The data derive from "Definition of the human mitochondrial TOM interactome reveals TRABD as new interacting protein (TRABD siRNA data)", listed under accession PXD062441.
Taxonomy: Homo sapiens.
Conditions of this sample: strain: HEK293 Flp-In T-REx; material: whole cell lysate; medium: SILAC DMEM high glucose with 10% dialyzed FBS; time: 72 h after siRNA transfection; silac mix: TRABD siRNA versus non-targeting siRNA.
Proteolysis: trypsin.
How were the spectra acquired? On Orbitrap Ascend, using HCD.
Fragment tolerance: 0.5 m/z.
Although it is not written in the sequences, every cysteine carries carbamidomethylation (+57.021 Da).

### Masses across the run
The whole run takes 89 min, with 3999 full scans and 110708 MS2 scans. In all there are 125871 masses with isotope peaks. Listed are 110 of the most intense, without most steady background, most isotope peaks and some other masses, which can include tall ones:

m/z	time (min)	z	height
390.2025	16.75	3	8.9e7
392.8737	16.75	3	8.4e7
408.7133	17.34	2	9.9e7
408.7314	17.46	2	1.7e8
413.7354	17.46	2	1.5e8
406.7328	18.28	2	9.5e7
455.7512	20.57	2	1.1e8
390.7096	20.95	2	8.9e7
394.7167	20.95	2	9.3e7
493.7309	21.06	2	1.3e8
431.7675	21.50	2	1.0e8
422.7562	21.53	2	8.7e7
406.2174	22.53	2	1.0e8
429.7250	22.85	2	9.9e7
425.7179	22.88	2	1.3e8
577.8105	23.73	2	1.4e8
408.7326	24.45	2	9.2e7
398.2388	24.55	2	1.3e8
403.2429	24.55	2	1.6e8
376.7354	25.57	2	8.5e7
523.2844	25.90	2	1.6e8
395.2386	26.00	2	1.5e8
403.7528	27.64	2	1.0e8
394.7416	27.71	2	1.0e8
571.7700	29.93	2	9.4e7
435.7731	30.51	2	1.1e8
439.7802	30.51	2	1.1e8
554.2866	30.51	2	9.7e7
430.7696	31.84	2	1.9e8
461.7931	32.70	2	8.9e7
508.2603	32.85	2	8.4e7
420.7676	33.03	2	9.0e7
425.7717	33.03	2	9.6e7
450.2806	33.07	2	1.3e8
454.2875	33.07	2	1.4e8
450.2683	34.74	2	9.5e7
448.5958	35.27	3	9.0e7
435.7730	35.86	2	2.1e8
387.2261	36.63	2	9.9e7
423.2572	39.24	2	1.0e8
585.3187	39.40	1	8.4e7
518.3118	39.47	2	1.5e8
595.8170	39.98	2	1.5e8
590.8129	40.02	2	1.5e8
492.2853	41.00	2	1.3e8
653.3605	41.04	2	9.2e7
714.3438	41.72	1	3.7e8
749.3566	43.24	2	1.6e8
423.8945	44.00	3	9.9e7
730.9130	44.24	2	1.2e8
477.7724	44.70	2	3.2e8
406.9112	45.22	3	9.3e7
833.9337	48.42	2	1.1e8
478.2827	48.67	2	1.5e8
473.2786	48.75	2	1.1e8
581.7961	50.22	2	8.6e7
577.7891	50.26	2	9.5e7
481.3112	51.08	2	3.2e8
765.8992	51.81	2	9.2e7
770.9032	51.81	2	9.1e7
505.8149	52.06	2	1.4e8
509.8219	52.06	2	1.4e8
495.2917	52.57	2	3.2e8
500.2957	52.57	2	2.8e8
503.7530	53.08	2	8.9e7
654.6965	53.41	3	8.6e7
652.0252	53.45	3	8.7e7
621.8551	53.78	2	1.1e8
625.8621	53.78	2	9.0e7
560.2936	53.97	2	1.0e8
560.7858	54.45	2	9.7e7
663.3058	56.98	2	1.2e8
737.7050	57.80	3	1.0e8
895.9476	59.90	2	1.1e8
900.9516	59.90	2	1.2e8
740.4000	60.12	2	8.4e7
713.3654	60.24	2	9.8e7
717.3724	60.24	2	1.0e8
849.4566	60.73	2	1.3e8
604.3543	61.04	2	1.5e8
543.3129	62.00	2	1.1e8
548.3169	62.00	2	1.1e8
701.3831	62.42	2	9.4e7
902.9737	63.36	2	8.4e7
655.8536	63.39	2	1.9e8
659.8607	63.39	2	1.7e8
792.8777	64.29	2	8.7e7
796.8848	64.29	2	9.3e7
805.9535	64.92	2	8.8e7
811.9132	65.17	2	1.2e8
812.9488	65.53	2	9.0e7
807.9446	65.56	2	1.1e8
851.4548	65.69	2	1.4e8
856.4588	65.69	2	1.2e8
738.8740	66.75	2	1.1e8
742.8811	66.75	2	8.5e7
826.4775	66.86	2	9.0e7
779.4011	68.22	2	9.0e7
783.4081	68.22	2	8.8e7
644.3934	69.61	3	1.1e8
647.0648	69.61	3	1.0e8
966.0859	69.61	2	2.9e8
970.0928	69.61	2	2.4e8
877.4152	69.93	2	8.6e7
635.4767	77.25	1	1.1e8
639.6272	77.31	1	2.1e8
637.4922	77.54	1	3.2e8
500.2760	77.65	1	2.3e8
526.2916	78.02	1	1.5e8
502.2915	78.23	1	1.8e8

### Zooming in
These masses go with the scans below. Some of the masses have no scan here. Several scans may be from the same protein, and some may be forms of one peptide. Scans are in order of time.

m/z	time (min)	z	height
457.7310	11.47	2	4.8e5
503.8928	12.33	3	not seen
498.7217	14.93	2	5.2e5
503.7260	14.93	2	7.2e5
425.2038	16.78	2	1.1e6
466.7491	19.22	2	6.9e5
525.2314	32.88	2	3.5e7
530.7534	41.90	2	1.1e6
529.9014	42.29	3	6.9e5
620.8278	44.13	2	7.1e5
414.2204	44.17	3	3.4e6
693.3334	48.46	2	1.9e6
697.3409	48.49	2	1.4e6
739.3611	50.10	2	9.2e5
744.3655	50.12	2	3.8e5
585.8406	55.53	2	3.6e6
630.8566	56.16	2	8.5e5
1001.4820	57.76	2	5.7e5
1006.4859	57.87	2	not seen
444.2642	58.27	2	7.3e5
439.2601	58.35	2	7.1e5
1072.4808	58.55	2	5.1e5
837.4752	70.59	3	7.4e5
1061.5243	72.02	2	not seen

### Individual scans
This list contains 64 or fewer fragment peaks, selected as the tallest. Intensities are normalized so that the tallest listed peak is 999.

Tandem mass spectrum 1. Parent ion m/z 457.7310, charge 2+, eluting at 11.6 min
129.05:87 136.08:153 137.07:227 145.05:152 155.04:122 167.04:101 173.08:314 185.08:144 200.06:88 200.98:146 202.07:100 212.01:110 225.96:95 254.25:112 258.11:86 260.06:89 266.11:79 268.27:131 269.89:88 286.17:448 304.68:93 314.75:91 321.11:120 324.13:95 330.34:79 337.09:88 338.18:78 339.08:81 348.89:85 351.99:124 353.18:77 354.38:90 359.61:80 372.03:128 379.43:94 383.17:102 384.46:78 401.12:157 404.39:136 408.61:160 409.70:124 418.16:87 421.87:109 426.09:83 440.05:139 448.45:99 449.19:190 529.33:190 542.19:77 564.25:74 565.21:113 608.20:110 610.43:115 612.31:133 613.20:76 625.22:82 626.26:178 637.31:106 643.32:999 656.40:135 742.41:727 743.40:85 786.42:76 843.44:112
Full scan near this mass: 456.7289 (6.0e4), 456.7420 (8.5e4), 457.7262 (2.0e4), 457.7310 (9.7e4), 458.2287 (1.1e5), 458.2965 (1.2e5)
Peak annotations:
- y1 +R[+10.0083], 185.08
- y2 +T, 286.17
- y3 +D, 401.12
- y4 +Q, 529.33
- y5 +N, 643.32
- y6 +V, 742.41
- y7 +T, 843.44
- b2 +AT, 173.08
- y3-H2O, 383.17
- y5-NH3, 626.26
- b2-H2O, 155.04
- b6-NH3, 612.31
- a2, 145.05
- y6 13C, 743.40
Leading candidate: ATVNQDTR[+10.0083]
Confidence: 99%
Other candidates: none

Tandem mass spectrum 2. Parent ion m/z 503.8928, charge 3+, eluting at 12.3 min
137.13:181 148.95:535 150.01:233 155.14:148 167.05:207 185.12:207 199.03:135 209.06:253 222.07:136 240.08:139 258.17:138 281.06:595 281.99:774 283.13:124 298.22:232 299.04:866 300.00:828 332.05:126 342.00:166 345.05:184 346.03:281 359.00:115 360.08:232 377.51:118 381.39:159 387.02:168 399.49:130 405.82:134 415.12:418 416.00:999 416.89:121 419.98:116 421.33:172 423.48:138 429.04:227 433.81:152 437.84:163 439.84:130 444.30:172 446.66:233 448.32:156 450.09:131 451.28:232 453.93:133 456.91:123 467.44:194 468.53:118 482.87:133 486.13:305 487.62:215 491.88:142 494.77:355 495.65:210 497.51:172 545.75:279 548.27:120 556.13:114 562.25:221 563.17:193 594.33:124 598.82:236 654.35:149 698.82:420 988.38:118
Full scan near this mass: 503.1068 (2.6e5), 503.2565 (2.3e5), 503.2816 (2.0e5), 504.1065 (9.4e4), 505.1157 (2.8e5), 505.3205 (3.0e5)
Peak annotations:
- y1 +K[+8.0142], 155.14
- y7, 988.38
- y7 2+, 494.77
- y9 2+ +AH, 598.82
- y11 2+ +AE, 698.82
- b2 +LA, 185.12
- y1-H2O, 137.13
- b2-H2O, 167.05
Leading candidate: LAEAHQQECCQK[+8.0142]
Confidence: 99%
Other candidates: none

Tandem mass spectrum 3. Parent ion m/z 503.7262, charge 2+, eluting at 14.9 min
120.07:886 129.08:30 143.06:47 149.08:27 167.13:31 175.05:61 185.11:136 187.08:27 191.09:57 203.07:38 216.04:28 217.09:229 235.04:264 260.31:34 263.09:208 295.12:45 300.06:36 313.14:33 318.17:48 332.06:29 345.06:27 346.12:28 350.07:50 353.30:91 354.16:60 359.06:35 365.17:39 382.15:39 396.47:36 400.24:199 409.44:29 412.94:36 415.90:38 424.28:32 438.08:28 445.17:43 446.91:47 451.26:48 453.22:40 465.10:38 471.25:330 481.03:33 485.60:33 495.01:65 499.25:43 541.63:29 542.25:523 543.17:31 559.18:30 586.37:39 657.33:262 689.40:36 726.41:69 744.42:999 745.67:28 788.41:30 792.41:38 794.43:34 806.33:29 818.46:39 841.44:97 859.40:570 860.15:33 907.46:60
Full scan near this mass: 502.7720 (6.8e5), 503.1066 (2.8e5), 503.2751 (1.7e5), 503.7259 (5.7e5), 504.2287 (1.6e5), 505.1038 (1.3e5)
Peak annotations:
- y1 +R[+10.0083], 185.11
- y2 +Q, 313.14
- y3 +S, 400.24
- y4 +A, 471.25
- y5 +A, 542.25
- y6 +D, 657.33
- y7 +S, 744.42
- y8 +D, 859.40
- b2 +FD, 263.09
- b3 +S, 350.07
- b4 +D, 465.10
- y1-H2O, 167.13
- y2-H2O, 295.12
- y4-H2O, 453.22
- y7-H2O, 726.41
- y8-H2O, 841.44
- b3-H2O, 332.06
- a2, 235.04
- y5 13C, 543.17
Leading candidate: FDSDAASQR[+10.0083]
Confidence: 99%
Other candidates: none

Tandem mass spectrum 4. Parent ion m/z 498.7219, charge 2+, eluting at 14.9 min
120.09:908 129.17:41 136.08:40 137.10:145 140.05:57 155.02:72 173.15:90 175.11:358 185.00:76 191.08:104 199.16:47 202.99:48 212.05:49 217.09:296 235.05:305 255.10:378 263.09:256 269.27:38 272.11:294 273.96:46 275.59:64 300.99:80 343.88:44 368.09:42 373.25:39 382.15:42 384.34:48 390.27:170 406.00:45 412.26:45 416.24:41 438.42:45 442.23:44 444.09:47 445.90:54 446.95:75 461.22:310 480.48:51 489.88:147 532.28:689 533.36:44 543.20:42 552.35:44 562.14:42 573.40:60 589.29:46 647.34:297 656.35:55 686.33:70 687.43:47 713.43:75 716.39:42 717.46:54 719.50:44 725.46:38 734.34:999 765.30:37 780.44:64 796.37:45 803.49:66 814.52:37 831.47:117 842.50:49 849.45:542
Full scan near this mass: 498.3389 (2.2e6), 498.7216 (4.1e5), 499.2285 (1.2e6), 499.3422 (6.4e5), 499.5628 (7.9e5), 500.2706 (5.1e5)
Compared with scan 3, this peptide measures about 10.01 Da lighter. Recurring here: scan 3's b2. Shifted by that mass: that scan's y1 to 175.11, y3 to 390.27, y4 to 461.22, y5 to 532.28, y6 to 647.34.
Peak annotations:
- y1 +R, 175.11
- y3 +SQ, 390.27
- y4 +A, 461.22
- y5 +A, 532.28
- y6 +D, 647.34
- y7 +S, 734.34
- y8 +D, 849.45
- b2 +FD, 263.09
- y3-NH3, 373.25
- y7-H2O, 716.39
- b6-H2O, 589.29
- a2, 235.05
- p-H2O 2+, 489.88
- y5 13C, 533.36
Leading candidate: FDSDAASQR
Confidence: 99%
Other candidates: none

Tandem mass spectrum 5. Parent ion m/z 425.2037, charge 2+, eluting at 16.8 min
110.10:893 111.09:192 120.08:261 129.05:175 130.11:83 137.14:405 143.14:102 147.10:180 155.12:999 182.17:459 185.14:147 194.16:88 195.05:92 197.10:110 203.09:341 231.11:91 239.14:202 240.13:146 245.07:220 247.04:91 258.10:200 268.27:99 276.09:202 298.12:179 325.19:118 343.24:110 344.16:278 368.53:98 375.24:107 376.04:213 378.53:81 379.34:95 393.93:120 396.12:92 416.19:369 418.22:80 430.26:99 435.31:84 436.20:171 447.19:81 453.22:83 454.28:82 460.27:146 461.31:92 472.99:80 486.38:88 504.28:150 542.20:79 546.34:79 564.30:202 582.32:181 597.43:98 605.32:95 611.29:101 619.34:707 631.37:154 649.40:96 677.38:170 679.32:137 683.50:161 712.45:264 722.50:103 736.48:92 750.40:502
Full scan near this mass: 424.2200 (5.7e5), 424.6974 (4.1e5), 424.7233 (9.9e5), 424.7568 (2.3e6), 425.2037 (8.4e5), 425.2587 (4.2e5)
Peak annotations:
- y1 +K, 147.10
- y2 +E, 276.09
- y3 +V, 375.24
- y4 +E, 504.28
- y5 +D, 619.34
- y6 +M, 750.40
- b2 +VM, 231.11
- y1-H2O, 129.05
- a2, 203.09
- a5, 546.34
- p-H2O 2+, 416.19
Leading candidate: VMDEVEK
Confidence: 90%
Other candidates: none

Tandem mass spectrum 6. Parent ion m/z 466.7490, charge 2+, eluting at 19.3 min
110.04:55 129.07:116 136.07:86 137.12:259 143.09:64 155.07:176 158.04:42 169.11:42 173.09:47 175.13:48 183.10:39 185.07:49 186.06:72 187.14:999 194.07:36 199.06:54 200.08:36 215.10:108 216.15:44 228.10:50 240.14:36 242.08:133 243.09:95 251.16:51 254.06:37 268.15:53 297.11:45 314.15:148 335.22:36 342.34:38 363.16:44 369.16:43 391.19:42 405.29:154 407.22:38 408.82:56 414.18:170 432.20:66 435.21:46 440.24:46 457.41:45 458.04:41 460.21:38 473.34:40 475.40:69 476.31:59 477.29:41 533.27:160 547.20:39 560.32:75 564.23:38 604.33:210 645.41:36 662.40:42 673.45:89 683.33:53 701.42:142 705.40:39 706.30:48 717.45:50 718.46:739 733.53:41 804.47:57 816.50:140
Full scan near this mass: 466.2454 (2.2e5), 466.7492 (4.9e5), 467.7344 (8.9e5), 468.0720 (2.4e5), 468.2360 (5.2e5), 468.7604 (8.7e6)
Peak annotations:
- y1 +K[+8.0142], 155.07
- y2 +S, 242.08
- y3 +Y, 405.29
- y5 +GA, 533.27
- y6 +A, 604.33
- y7 +N, 718.46
- b2 +TL, 215.10
- y1-H2O, 137.12
- y7-NH3, 701.42
- b5-NH3, 440.24
- b7-H2O, 673.45
- a2, 187.14
- imm. Y, 136.07
Leading candidate: TLNAGAYSK[+8.0142]
Confidence: 99%
Other candidates: none

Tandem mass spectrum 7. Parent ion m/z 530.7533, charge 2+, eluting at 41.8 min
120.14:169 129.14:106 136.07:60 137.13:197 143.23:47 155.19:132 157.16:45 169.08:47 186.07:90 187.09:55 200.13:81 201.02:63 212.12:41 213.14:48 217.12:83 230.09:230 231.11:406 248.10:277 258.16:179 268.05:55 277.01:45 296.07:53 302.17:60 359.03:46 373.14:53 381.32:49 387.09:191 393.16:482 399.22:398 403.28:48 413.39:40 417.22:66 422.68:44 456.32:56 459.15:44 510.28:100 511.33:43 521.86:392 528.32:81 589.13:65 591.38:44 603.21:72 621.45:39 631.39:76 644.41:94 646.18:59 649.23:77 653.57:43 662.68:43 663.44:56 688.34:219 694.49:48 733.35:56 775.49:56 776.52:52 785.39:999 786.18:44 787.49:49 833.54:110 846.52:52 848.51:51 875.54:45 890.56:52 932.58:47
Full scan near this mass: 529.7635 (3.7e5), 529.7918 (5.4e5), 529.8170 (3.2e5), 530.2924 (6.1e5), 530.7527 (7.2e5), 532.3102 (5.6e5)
Peak annotations:
- y1 +K[+8.0142], 155.19
- y2 +F, 302.17
- y3 +P, 399.22
- y4 +E, 528.32
- y5 +C, 688.34
- y6 +P, 785.39
- y6 2+, 393.16
- y7 +F, 932.58
- b3 +QFP, 373.14
- y1-H2O, 137.13
- y3-H2O, 381.32
- y4-H2O, 510.28
- b2-H2O, 258.16
- b5-H2O, 644.41
- a2, 248.10
- p-H2O 2+, 521.86
- imm. F, 120.14
Leading candidate: QFPCEPFK[+8.0142]
Confidence: 99%
Other candidates: none

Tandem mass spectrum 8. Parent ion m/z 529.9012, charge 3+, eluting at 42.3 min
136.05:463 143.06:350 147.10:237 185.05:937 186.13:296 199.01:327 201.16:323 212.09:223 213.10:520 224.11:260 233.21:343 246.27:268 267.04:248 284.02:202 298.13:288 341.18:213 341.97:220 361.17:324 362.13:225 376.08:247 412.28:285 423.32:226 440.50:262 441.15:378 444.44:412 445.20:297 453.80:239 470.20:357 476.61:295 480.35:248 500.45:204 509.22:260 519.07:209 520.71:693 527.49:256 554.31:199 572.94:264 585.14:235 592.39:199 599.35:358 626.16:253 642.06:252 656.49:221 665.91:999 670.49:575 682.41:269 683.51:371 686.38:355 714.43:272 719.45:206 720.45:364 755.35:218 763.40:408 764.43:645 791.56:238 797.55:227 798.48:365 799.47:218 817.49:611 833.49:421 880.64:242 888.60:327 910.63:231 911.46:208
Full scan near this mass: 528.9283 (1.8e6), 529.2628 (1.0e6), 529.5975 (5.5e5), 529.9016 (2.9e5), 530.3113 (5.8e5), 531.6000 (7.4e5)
Peak annotations:
- y1 +R[+10.0083], 185.05
- y2 +I, 298.13
- y5 +CDF, 720.45
- y6 +I, 833.49
- y9 2+ +SSH, 572.94
- y11 2+ +GE, 665.91
- y12 2+ +P, 714.43
- b7, 755.35
- y11 3+ or b4, 444.44
Leading candidate: CPGESSHICDFIR[+10.0083]
Confidence: 99%
Other candidates: none

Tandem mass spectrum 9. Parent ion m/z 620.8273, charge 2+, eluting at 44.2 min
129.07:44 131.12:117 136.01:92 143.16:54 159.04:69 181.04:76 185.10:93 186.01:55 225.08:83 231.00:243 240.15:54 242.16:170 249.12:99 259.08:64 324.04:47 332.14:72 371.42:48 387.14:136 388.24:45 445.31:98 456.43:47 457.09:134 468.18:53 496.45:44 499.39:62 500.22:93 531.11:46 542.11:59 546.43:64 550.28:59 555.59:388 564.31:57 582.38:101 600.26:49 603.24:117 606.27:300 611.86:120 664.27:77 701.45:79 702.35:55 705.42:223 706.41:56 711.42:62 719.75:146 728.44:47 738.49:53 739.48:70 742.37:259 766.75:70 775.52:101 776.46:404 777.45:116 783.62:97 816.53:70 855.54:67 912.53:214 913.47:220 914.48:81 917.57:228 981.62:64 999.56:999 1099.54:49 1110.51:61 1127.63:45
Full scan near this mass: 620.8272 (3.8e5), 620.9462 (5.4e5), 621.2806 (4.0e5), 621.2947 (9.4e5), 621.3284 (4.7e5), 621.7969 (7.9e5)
Peak annotations:
- y1 +R[+10.0083], 185.10
- y2 +F, 332.14
- y3 +L, 445.31
- y4 +H, 582.38
- y5 +C, 742.37
- y6 +I, 855.54
- y7 +G, 912.53
- y7 2+, 457.09
- y8 +S, 999.56
- y8 2+, 500.22
- y9 +Q, 1127.63
- b2 +LQ, 242.16
- b5 +SGI, 499.39
- y8-H2O, 981.62
- y9-NH3, 1110.51
- y9-H2O 2+, 555.59
- b2-NH3, 225.08
- p-H2O 2+, 611.86
Leading candidate: LQSGICHLFR[+10.0083]
Confidence: 99%
Other candidates: none

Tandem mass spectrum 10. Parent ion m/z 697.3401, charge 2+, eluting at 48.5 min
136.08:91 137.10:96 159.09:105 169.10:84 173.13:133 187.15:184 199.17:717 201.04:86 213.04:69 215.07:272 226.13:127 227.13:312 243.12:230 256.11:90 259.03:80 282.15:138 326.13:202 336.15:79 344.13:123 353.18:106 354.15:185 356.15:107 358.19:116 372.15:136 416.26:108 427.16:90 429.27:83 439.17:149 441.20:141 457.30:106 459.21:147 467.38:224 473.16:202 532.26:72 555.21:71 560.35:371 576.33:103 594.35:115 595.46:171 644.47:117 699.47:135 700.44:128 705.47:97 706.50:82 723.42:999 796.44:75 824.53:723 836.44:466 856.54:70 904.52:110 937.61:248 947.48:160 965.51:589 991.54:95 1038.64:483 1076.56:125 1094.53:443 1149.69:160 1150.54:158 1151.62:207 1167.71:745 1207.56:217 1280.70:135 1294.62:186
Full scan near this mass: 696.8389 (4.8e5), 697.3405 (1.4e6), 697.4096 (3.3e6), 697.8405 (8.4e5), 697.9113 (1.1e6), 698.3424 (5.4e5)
Peak annotations:
- y2 +TK[+8.0142], 256.11
- y3 +C, 416.26
- y4 +G, 473.16
- y5 +S, 560.35
- y6 +Y, 723.42
- y7 +I, 836.44
- y8 +E, 965.51
- y9 +E, 1094.53
- y10 +L, 1207.56
- y11 +S, 1294.62
- b2 +VS, 187.15
- b4 +LE, 429.27
- y1-H2O, 137.10
- y8-H2O, 947.48
- b2-H2O, 169.10
- b3-H2O, 282.15
- a2, 159.09
- imm. Y, 136.08
Leading candidate: VSLEEIYSGCTK[+8.0142]
Confidence: 99%
Other candidates: none

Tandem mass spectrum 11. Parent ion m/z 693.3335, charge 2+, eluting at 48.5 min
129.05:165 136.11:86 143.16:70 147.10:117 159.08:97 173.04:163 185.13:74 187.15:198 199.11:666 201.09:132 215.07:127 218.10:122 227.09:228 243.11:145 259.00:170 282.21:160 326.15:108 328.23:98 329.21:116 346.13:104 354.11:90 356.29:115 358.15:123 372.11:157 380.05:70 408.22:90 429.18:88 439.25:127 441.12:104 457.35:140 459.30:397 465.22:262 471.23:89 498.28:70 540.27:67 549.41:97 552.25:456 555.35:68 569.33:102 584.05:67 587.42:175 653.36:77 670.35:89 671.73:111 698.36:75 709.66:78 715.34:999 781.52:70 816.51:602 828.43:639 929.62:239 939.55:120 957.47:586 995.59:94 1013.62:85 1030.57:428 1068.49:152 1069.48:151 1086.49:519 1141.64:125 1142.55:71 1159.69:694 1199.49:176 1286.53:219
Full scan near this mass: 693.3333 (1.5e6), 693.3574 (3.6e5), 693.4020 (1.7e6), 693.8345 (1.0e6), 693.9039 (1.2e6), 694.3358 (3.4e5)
Compared with scan 10, this peptide measures about 8.01 Da lighter. The peaks in common include that scan's b2 and b4. Moved by the same mass: scan 10's y3 to 408.22, y4 to 465.22, y5 to 552.25, y6 to 715.34, y7 to 828.43.
Peak annotations:
- y1 +K, 147.10
- y3 +CT, 408.22
- y4 +G, 465.22
- y5 +S, 552.25
- y6 +Y, 715.34
- y6 2+, 358.15
- y7 +I, 828.43
- y8 +E, 957.47
- y9 +E, 1086.49
- y10 +L, 1199.49
- y11 +S, 1286.53
- b2 +VS, 187.15
- b4 +LE, 429.18
- y1-H2O, 129.05
- y6-NH3, 698.36
- y9-H2O, 1068.49
- b3-H2O, 282.21
- b5-H2O, 540.27
- b6-H2O, 653.36
- b7-H2O, 816.51
- a2, 159.08
- imm. Y, 136.11
Leading candidate: VSLEEIYSGCTK
Confidence: 99%
Other candidates: none

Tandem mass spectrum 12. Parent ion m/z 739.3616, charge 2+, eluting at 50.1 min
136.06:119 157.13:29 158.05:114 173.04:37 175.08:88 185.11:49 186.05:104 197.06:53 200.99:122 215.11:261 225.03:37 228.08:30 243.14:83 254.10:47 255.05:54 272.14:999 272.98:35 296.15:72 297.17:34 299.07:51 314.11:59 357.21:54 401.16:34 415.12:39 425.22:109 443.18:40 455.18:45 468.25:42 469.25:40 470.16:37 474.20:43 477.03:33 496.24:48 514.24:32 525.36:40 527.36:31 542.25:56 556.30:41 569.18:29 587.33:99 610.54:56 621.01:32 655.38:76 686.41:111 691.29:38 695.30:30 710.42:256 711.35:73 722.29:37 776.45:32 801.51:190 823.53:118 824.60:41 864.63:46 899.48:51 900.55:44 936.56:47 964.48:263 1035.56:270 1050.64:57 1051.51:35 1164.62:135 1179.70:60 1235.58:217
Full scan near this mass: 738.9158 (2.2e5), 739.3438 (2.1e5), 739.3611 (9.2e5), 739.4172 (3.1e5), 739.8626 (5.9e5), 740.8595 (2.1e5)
Peak annotations:
- y1 +R, 175.08
- y2 +P, 272.14
- y4 +SD, 474.20
- y5 +L, 587.33
- y6 +V, 686.41
- y7 +D, 801.51
- y8 +Y, 964.48
- y9 +A, 1035.56
- y10 +E, 1164.62
- y11 +A, 1235.58
- b2 +EI, 243.14
- b3 +A, 314.11
- b4 +E, 443.18
- b5 +A, 514.24
- y1-H2O, 157.13
- y1-NH3, 158.05
- y2-H2O, 254.10
- b3-H2O, 296.15
- b4-H2O, 425.22
- b5-H2O, 496.24
- a2, 215.11
- imm. Y, 136.06
Leading candidate: EIAEAYDVLSDPR
Confidence: 99%
Other candidates: none

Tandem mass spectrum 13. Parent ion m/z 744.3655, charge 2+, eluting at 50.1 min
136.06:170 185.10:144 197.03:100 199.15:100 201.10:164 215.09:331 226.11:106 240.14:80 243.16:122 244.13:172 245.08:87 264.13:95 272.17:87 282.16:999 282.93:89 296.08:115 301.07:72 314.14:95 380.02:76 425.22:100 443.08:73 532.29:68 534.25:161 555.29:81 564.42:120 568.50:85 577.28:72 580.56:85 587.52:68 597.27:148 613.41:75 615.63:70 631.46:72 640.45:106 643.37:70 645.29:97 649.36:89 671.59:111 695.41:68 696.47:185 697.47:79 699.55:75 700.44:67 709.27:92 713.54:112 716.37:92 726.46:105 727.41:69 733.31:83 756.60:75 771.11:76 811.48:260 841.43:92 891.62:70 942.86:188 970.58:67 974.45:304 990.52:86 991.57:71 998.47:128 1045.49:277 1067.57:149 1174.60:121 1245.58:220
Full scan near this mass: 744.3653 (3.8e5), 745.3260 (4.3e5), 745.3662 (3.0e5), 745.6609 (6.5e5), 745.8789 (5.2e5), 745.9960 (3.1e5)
Compared with scan 12, this peptide measures about 10.01 Da heavier. Recurring here: scan 12's b2, b3 and b4. Moved by the same mass: scan 12's y1 to 185.10, y2 to 282.16, y5 to 597.27, y6 to 696.47, y7 to 811.48.
Peak annotations:
- y1 +R[+10.0083], 185.10
- y2 +P, 282.16
- y5 +LSD, 597.27
- y6 +V, 696.47
- y7 +D, 811.48
- y8 +Y, 974.45
- y9 +A, 1045.49
- y10 +E, 1174.60
- y11 +A, 1245.58
- b2 +EI, 243.16
- b3 +A, 314.14
- b4 +E, 443.08
- y2-H2O, 264.13
- b2-NH3, 226.11
- b3-H2O, 296.08
- b4-H2O, 425.22
- a2, 215.09
- imm. Y, 136.06
- y6 13C, 697.47
Leading candidate: EIAEAYDVLSDPR[+10.0083]
Confidence: 99%
Other candidates: none

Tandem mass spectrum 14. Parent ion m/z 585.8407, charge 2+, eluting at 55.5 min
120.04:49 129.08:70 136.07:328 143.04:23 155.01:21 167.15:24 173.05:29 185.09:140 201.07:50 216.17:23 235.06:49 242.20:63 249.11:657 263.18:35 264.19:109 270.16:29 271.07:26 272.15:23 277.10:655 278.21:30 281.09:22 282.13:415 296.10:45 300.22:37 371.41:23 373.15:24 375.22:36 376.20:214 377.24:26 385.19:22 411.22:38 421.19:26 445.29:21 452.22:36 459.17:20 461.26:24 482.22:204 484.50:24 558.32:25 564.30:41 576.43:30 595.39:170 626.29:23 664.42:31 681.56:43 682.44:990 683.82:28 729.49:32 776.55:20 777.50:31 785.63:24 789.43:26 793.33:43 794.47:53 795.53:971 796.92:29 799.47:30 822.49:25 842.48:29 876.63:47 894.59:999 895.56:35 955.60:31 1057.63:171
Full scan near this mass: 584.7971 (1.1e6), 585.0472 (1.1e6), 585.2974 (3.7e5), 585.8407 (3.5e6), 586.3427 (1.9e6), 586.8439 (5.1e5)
Peak annotations:
- y1 +R[+10.0083], 185.09
- y2 +P, 282.13
- y3 +E, 411.22
- y4 +A, 482.22
- y5 +L, 595.39
- y6 +S, 682.44
- y7 +I, 795.53
- y8 +V, 894.59
- y9 +Y, 1057.63
- b2 +IY, 277.10
- b3 +V, 376.20
- b5 +IS, 576.43
- y1-H2O, 167.15
- y2-H2O, 264.19
- y6-H2O, 664.42
- y7-H2O, 777.50
- b5-H2O, 558.32
- a2, 249.11
- a4, 461.26
- imm. Y, 136.07
- b3 13C, 377.24
- y8 13C, 895.56
Leading candidate: IYVISLAEPR[+10.0083]
Confidence: 99%
Other candidates: none

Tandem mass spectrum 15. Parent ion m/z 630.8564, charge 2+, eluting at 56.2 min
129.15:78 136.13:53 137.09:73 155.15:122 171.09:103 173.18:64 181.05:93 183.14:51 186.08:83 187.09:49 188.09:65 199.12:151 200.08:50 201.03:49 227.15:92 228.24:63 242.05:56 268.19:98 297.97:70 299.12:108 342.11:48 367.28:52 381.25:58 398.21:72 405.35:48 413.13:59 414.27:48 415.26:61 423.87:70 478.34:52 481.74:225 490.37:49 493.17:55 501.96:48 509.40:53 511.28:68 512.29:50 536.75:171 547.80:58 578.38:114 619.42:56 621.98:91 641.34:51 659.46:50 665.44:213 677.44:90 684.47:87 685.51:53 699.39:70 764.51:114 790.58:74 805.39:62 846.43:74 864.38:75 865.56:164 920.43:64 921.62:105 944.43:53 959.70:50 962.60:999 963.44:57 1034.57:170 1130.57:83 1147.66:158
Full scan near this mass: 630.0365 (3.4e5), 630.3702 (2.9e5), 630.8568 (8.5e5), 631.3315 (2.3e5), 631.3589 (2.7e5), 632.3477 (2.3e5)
Peak annotations:
- y1 +K[+8.0142], 155.15
- y2 +L, 268.19
- y3 +F, 415.26
- y4 +Y, 578.38
- y5 +S, 665.44
- y6 +V, 764.51
- y7 +T, 865.56
- y8 +P, 962.60
- y8 2+, 481.74
- y10 +GQ, 1147.66
- b2 +IG, 171.09
- b3 +Q, 299.12
- b8, 846.43
- y1-H2O, 137.09
- y3-NH3, 398.21
- y10-NH3, 1130.57
- p-H2O 2+, 621.98
- imm. Y, 136.13
- y8 13C, 963.44
Leading candidate: IGQPTVSYFLK[+8.0142]
Confidence: 99%
Other candidates: none

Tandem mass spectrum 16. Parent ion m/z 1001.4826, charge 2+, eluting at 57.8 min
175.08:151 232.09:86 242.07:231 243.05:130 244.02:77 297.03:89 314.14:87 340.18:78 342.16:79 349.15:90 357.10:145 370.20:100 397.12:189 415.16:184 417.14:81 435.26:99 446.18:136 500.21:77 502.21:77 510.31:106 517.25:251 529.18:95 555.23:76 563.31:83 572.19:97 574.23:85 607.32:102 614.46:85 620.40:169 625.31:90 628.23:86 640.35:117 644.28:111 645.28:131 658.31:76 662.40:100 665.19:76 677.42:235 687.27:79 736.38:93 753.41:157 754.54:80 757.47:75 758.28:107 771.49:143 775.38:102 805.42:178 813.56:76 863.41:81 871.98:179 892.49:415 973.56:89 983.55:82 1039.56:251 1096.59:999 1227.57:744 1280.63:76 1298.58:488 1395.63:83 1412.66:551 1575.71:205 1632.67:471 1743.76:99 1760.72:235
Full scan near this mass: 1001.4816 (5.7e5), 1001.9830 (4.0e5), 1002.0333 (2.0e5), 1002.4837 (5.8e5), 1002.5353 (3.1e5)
Peak annotations:
- y1 +R, 175.08
- y3 +FL, 435.26
- y4 +Q, 563.31
- y5 +G, 620.40
- y6 +G, 677.42
- y7 +Q, 805.42
- y8 +S, 892.49
- y9 +F, 1039.56
- y10 +G, 1096.59
- y11 +M, 1227.57
- y11 2+, 614.46
- y12 +A, 1298.58
- y13 +N, 1412.66
- y14 +Y, 1575.71
- y15 +G, 1632.67
- y16 +Q, 1760.72
- b2 +LQ, 242.07
- b3 +Q, 370.20
- b7, 775.38
- y12-H2O, 1280.63
- y13-NH3, 1395.63
- y16-NH3, 1743.76
- y16-H2O 2+, 871.98
- b5-H2O, 572.19
- b6-NH3, 687.27
- b7-H2O, 757.47
- b7-NH3, 758.28
- a3, 342.16
Leading candidate: LQQGYNAMGFSQGGQFLR
Confidence: 99%
Other candidates: none

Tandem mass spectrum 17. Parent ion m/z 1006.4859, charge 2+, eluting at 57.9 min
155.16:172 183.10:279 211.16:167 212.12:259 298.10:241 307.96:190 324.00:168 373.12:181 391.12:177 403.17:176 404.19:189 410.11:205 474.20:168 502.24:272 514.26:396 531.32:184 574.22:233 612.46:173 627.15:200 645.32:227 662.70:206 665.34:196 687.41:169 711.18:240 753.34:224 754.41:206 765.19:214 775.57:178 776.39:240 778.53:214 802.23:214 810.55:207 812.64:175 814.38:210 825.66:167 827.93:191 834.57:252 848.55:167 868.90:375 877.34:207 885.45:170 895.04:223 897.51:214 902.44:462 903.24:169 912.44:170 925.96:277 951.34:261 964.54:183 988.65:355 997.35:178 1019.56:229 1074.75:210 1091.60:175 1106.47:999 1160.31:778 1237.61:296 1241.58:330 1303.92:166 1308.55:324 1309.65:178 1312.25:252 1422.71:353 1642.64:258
Against scan 16, the neutral mass is about 10.01 Da heavier. Moved by the same mass: scan 16's y6 to 687.41, y8 to 902.44, y10 to 1106.47, y11 to 1237.61, y12 to 1308.55.
Peak annotations:
- y2 +LR[+10.0083], 298.10
- y6, 687.41
- y8 +SQ, 902.44
- y10 +GF, 1106.47
- y11 +M, 1237.61
- y12 +A, 1308.55
- y13 +N, 1422.71
- y15 +GY, 1642.64
- b4-NH3, 410.11
- p-H2O 2+, 997.35
- y8 13C, 903.24
- y12 13C, 1309.65
Leading candidate: LQQGYNAMGFSQGGQFLR[+10.0083]
Confidence: 99%
Other candidates: none

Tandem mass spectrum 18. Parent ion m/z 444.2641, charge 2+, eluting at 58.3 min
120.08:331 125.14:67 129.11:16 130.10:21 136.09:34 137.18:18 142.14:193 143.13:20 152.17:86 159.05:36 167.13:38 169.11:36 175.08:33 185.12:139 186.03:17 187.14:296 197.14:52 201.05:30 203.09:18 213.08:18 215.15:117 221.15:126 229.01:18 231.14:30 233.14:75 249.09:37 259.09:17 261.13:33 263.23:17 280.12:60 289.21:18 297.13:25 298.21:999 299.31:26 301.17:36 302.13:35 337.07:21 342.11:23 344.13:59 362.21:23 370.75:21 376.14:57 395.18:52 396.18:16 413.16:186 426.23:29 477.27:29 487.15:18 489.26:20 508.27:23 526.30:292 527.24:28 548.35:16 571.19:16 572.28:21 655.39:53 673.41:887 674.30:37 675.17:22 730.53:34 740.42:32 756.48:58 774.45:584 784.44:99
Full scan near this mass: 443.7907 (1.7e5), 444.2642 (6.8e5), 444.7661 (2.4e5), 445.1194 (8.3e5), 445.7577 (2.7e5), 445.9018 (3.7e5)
Peak annotations:
- y1 +R[+10.0083], 185.12
- y2 +L, 298.21
- y3 +D, 413.16
- y4 +L, 526.30
- y5 +F, 673.41
- y6 +T, 774.45
- b2 +LT, 215.15
- b3 +F, 362.21
- y1-H2O, 167.13
- y3-H2O, 395.18
- y4-H2O, 508.27
- y5-H2O, 655.39
- y6-H2O, 756.48
- b2-H2O, 197.14
- b3-H2O, 344.13
- b5-H2O, 572.28
- a2, 187.14
- imm. F, 120.08
- y4 13C, 527.24
- y5 13C, 674.30
Leading candidate: LTFLDLR[+10.0083]
Confidence: 99%
Other candidates: none

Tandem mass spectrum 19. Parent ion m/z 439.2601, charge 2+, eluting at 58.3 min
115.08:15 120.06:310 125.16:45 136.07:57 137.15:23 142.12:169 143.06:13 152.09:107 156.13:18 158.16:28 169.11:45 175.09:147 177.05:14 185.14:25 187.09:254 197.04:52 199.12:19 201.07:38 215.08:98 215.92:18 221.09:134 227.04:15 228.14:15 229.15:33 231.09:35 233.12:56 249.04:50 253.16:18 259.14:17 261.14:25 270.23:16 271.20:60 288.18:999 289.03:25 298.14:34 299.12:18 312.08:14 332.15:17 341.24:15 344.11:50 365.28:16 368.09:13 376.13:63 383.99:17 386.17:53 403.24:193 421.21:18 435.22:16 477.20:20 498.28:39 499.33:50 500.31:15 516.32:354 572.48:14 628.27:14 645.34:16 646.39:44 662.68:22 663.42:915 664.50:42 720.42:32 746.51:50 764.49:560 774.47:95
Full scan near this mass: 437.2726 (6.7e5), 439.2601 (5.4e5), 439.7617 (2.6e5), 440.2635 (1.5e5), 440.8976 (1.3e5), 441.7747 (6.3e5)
Against scan 18, the neutral mass is about 10.01 Da lighter. The peaks in common include scan 18's b2. Shifted by that mass: that scan's y1 to 175.09, y2 to 288.18, y3 to 403.24, y4 to 516.32, y5 to 663.42.
Peak annotations:
- y1 +R, 175.09
- y2 +L, 288.18
- y3 +D, 403.24
- y4 +L, 516.32
- y5 +F, 663.42
- y6 +T, 764.49
- b2 +LT, 215.08
- y1-NH3, 158.16
- y2-NH3, 271.20
- y3-NH3, 386.17
- y4-H2O, 498.28
- y4-NH3, 499.33
- y5-NH3, 646.39
- y6-H2O, 746.51
- b2-H2O, 197.04
- b3-H2O, 344.11
- a2, 187.09
- imm. F, 120.06
- y4-NH3 13C, 500.31
- y5 13C, 664.50
Leading candidate: LTFLDLR
Confidence: 99%
Other candidates: none

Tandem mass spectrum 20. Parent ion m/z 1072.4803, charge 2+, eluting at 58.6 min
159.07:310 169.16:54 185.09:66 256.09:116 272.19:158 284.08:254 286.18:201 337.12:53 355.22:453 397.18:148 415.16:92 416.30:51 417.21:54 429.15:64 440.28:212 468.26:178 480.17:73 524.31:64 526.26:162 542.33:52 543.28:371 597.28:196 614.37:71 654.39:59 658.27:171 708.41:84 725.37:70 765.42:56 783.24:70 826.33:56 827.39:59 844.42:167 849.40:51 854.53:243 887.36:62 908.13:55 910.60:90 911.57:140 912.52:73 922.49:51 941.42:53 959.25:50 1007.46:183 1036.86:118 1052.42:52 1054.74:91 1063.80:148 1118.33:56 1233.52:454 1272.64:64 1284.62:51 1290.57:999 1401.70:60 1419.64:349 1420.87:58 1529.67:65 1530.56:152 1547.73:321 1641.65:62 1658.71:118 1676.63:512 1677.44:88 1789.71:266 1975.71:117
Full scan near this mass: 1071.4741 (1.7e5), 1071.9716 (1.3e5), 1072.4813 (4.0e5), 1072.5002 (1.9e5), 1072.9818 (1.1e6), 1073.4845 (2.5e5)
Peak annotations:
- y1 +R[+10.0083], 185.09
- y2 +T, 286.18
- y3 +E, 415.16
- y4 +Q, 543.28
- y5 +D, 658.27
- y6 +W, 844.42
- y7 +Y, 1007.46
- y9 +PE, 1233.52
- y10 +G, 1290.57
- y11 +E, 1419.64
- y12 +Q, 1547.73
- y13 +E, 1676.63
- y14 +I, 1789.71
- y15 +W, 1975.71
- y16 2+ +P, 1036.86
- b2 +AP, 169.16
- b3 +W, 355.22
- b4 +I, 468.26
- b5 +E, 597.28
- b6 +Q, 725.37
- b7 +E, 854.53
- b8 +G, 911.57
- y3-H2O, 397.18
- y4-NH3, 526.26
- y6-NH3, 827.39
- y11-H2O, 1401.70
- y12-H2O, 1529.67
- y12-NH3, 1530.56
- y12-H2O 2+, 765.42
- y13-H2O, 1658.71
- b3-H2O, 337.12
- b6-NH3, 708.41
- a4, 440.28
- p-H2O 2+, 1063.80
- imm. W, 159.07
- b8 13C, 912.52
- y13 13C, 1677.44
Leading candidate: APWIEQEGPEYWDQETR[+10.0083]
Confidence: 99%
Other candidates: none

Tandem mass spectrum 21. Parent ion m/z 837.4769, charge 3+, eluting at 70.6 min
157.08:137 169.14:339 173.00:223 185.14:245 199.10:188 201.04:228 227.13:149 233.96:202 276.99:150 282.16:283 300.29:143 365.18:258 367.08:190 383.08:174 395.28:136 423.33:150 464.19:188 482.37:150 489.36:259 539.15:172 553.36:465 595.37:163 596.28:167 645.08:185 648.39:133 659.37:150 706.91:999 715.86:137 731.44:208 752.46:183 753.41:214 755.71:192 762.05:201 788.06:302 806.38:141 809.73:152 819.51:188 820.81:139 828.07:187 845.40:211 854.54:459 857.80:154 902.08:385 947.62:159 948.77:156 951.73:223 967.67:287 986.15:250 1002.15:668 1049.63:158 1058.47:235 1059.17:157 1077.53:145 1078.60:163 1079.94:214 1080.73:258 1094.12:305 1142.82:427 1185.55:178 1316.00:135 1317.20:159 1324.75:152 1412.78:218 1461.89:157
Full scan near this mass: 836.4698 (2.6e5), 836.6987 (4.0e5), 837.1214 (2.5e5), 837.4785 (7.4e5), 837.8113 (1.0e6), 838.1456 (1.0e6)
Peak annotations:
- y1 +R[+10.0083], 185.14
- y5, 553.36
- y7 +SL, 753.41
- y8 +T, 854.54
- y9 +L, 967.67
- y12 +DNQ, 1324.75
- y13 +H, 1461.89
- y13 2+, 731.44
- y14 2+ +I, 788.06
- y15 2+ +D, 845.40
- y16 2+ +L, 902.08
- y17 2+ +V, 951.73
- y18 2+ +T, 1002.15
- y19 2+ +L, 1058.47
- y20 2+ +A, 1094.12
- y21 2+ +P, 1142.82
- b2 +LL, 227.13
- b4 +PA, 395.28
- y6-H2O, 648.39
- y10-NH3, 1078.60
- b10 or y19-H2O 2+, 1049.63
Leading candidate: LLPALTVLDIHDNQLTSLPSAIR[+10.0083]
Confidence: 99%
Other candidates: none

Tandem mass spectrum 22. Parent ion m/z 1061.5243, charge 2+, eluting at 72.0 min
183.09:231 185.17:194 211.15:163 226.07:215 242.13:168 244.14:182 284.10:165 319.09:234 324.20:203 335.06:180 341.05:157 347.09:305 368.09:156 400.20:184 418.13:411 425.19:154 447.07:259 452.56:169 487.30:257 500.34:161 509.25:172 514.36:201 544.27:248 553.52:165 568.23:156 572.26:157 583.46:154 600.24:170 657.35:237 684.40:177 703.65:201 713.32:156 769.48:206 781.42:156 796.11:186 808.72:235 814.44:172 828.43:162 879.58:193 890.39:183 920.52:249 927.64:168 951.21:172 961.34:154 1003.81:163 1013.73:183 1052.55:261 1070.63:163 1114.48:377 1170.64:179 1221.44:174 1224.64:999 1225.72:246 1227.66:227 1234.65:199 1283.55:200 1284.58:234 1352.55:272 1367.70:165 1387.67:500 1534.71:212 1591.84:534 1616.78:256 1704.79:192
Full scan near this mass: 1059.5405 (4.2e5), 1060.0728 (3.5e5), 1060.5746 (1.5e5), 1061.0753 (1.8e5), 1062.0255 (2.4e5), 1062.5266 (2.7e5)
Peak annotations:
- y1 +R[+10.0083], 185.17
- y4 +TWQ, 600.24
- y5 +L, 713.32
- y6 +T, 814.44
- y7 +I, 927.64
- y10 +PAE, 1224.64
- y11 +Y, 1387.67
- y12 +F, 1534.71
- y13 +G, 1591.84
- y14 +L, 1704.79
- b2 +CW, 347.09
- b3 +A, 418.13
- y15-H2O 2+, 879.58
- b3-H2O, 400.20
- a2, 319.09
- p-H2O 2+, 1052.55
- y10 13C, 1225.72
Leading candidate: CWALGFYPAEITLTWQR[+10.0083]
Confidence: 99%
Other candidates: none

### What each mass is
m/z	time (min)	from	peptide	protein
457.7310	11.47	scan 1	ATVNQDTR[+10.0083]	DARS1
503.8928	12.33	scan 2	LAEAHQQECCQK[+8.0142]	SNX5
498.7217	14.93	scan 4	FDSDAASQR	HLA-A
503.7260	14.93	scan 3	FDSDAASQR[+10.0083]	HLA-A
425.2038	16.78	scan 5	VMDEVEK	-
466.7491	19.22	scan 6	TLNAGAYSK[+8.0142]	PPT1
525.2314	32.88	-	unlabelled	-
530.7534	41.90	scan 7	QFPCEPFK[+8.0142]	DARS1
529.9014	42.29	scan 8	CPGESSHICDFIR[+10.0083]	PPT1
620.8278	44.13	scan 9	LQSGICHLFR[+10.0083]	DARS1
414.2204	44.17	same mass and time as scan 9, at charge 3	LQSGICHLFR[+10.0083]	DARS1
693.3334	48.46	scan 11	VSLEEIYSGCTK	DNAJB1 (or a close relative)
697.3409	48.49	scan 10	VSLEEIYSGCTK[+8.0142]	DNAJB1 (or a close relative)
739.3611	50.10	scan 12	EIAEAYDVLSDPR	DNAJB1
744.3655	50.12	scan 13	EIAEAYDVLSDPR[+10.0083]	DNAJB1
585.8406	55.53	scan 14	IYVISLAEPR[+10.0083]	DARS1
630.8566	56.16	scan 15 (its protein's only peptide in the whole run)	IGQPTVSYFLK[+8.0142]	MRPL11 (rests on one peptide)
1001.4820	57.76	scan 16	LQQGYNAMGFSQGGQFLR	PPT1
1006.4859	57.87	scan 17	LQQGYNAMGFSQGGQFLR[+10.0083]	PPT1
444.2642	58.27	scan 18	LTFLDLR[+10.0083]	LRRC40
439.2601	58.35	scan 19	LTFLDLR	LRRC40
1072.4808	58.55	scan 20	APWIEQEGPEYWDQETR[+10.0083]	HLA-A
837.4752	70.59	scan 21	LLPALTVLDIHDNQLTSLPSAIR[+10.0083]	LRRC40
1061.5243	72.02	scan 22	CWALGFYPAEITLTWQR[+10.0083]	HLA-A (or a close relative)

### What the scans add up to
- Scans 1, 7, 9 and 14: 4 peptides of Aspartate--tRNA ligase, cytoplasmic (DARS1, P14868). These scans cover residues 142-151, 172-179, 198-207 and 331-338 of its 501 residues.
- Scans 3, 4, 20 and 22: 3 peptides of HLA class I histocompatibility antigen, A alpha chain (HLA-A, P04439). These scans cover residues 60-68, 73-89 and 227-243 of its 365 residues. 1 of the peptides could also come from a close relative.
- Scans 6, 8, 16 and 17: 3 peptides of Palmitoyl-protein thioesterase 1 (PPT1, P50897). These scans cover residues 105-122, 152-164 and 166-174 of its 306 residues.
- Scans 10, 11, 12 and 13: 2 peptides of DnaJ homolog subfamily B member 1 (DNAJB1, P25685). These scans cover residues 47-59 and 170-181 of its 340 residues. 1 of the peptides could also come from a close relative.
- Scans 18, 19 and 21: 2 peptides of Leucine-rich repeat-containing protein 40 (LRRC40, Q9H9A6). These scans cover residues 103-125 and 474-480 of its 602 residues.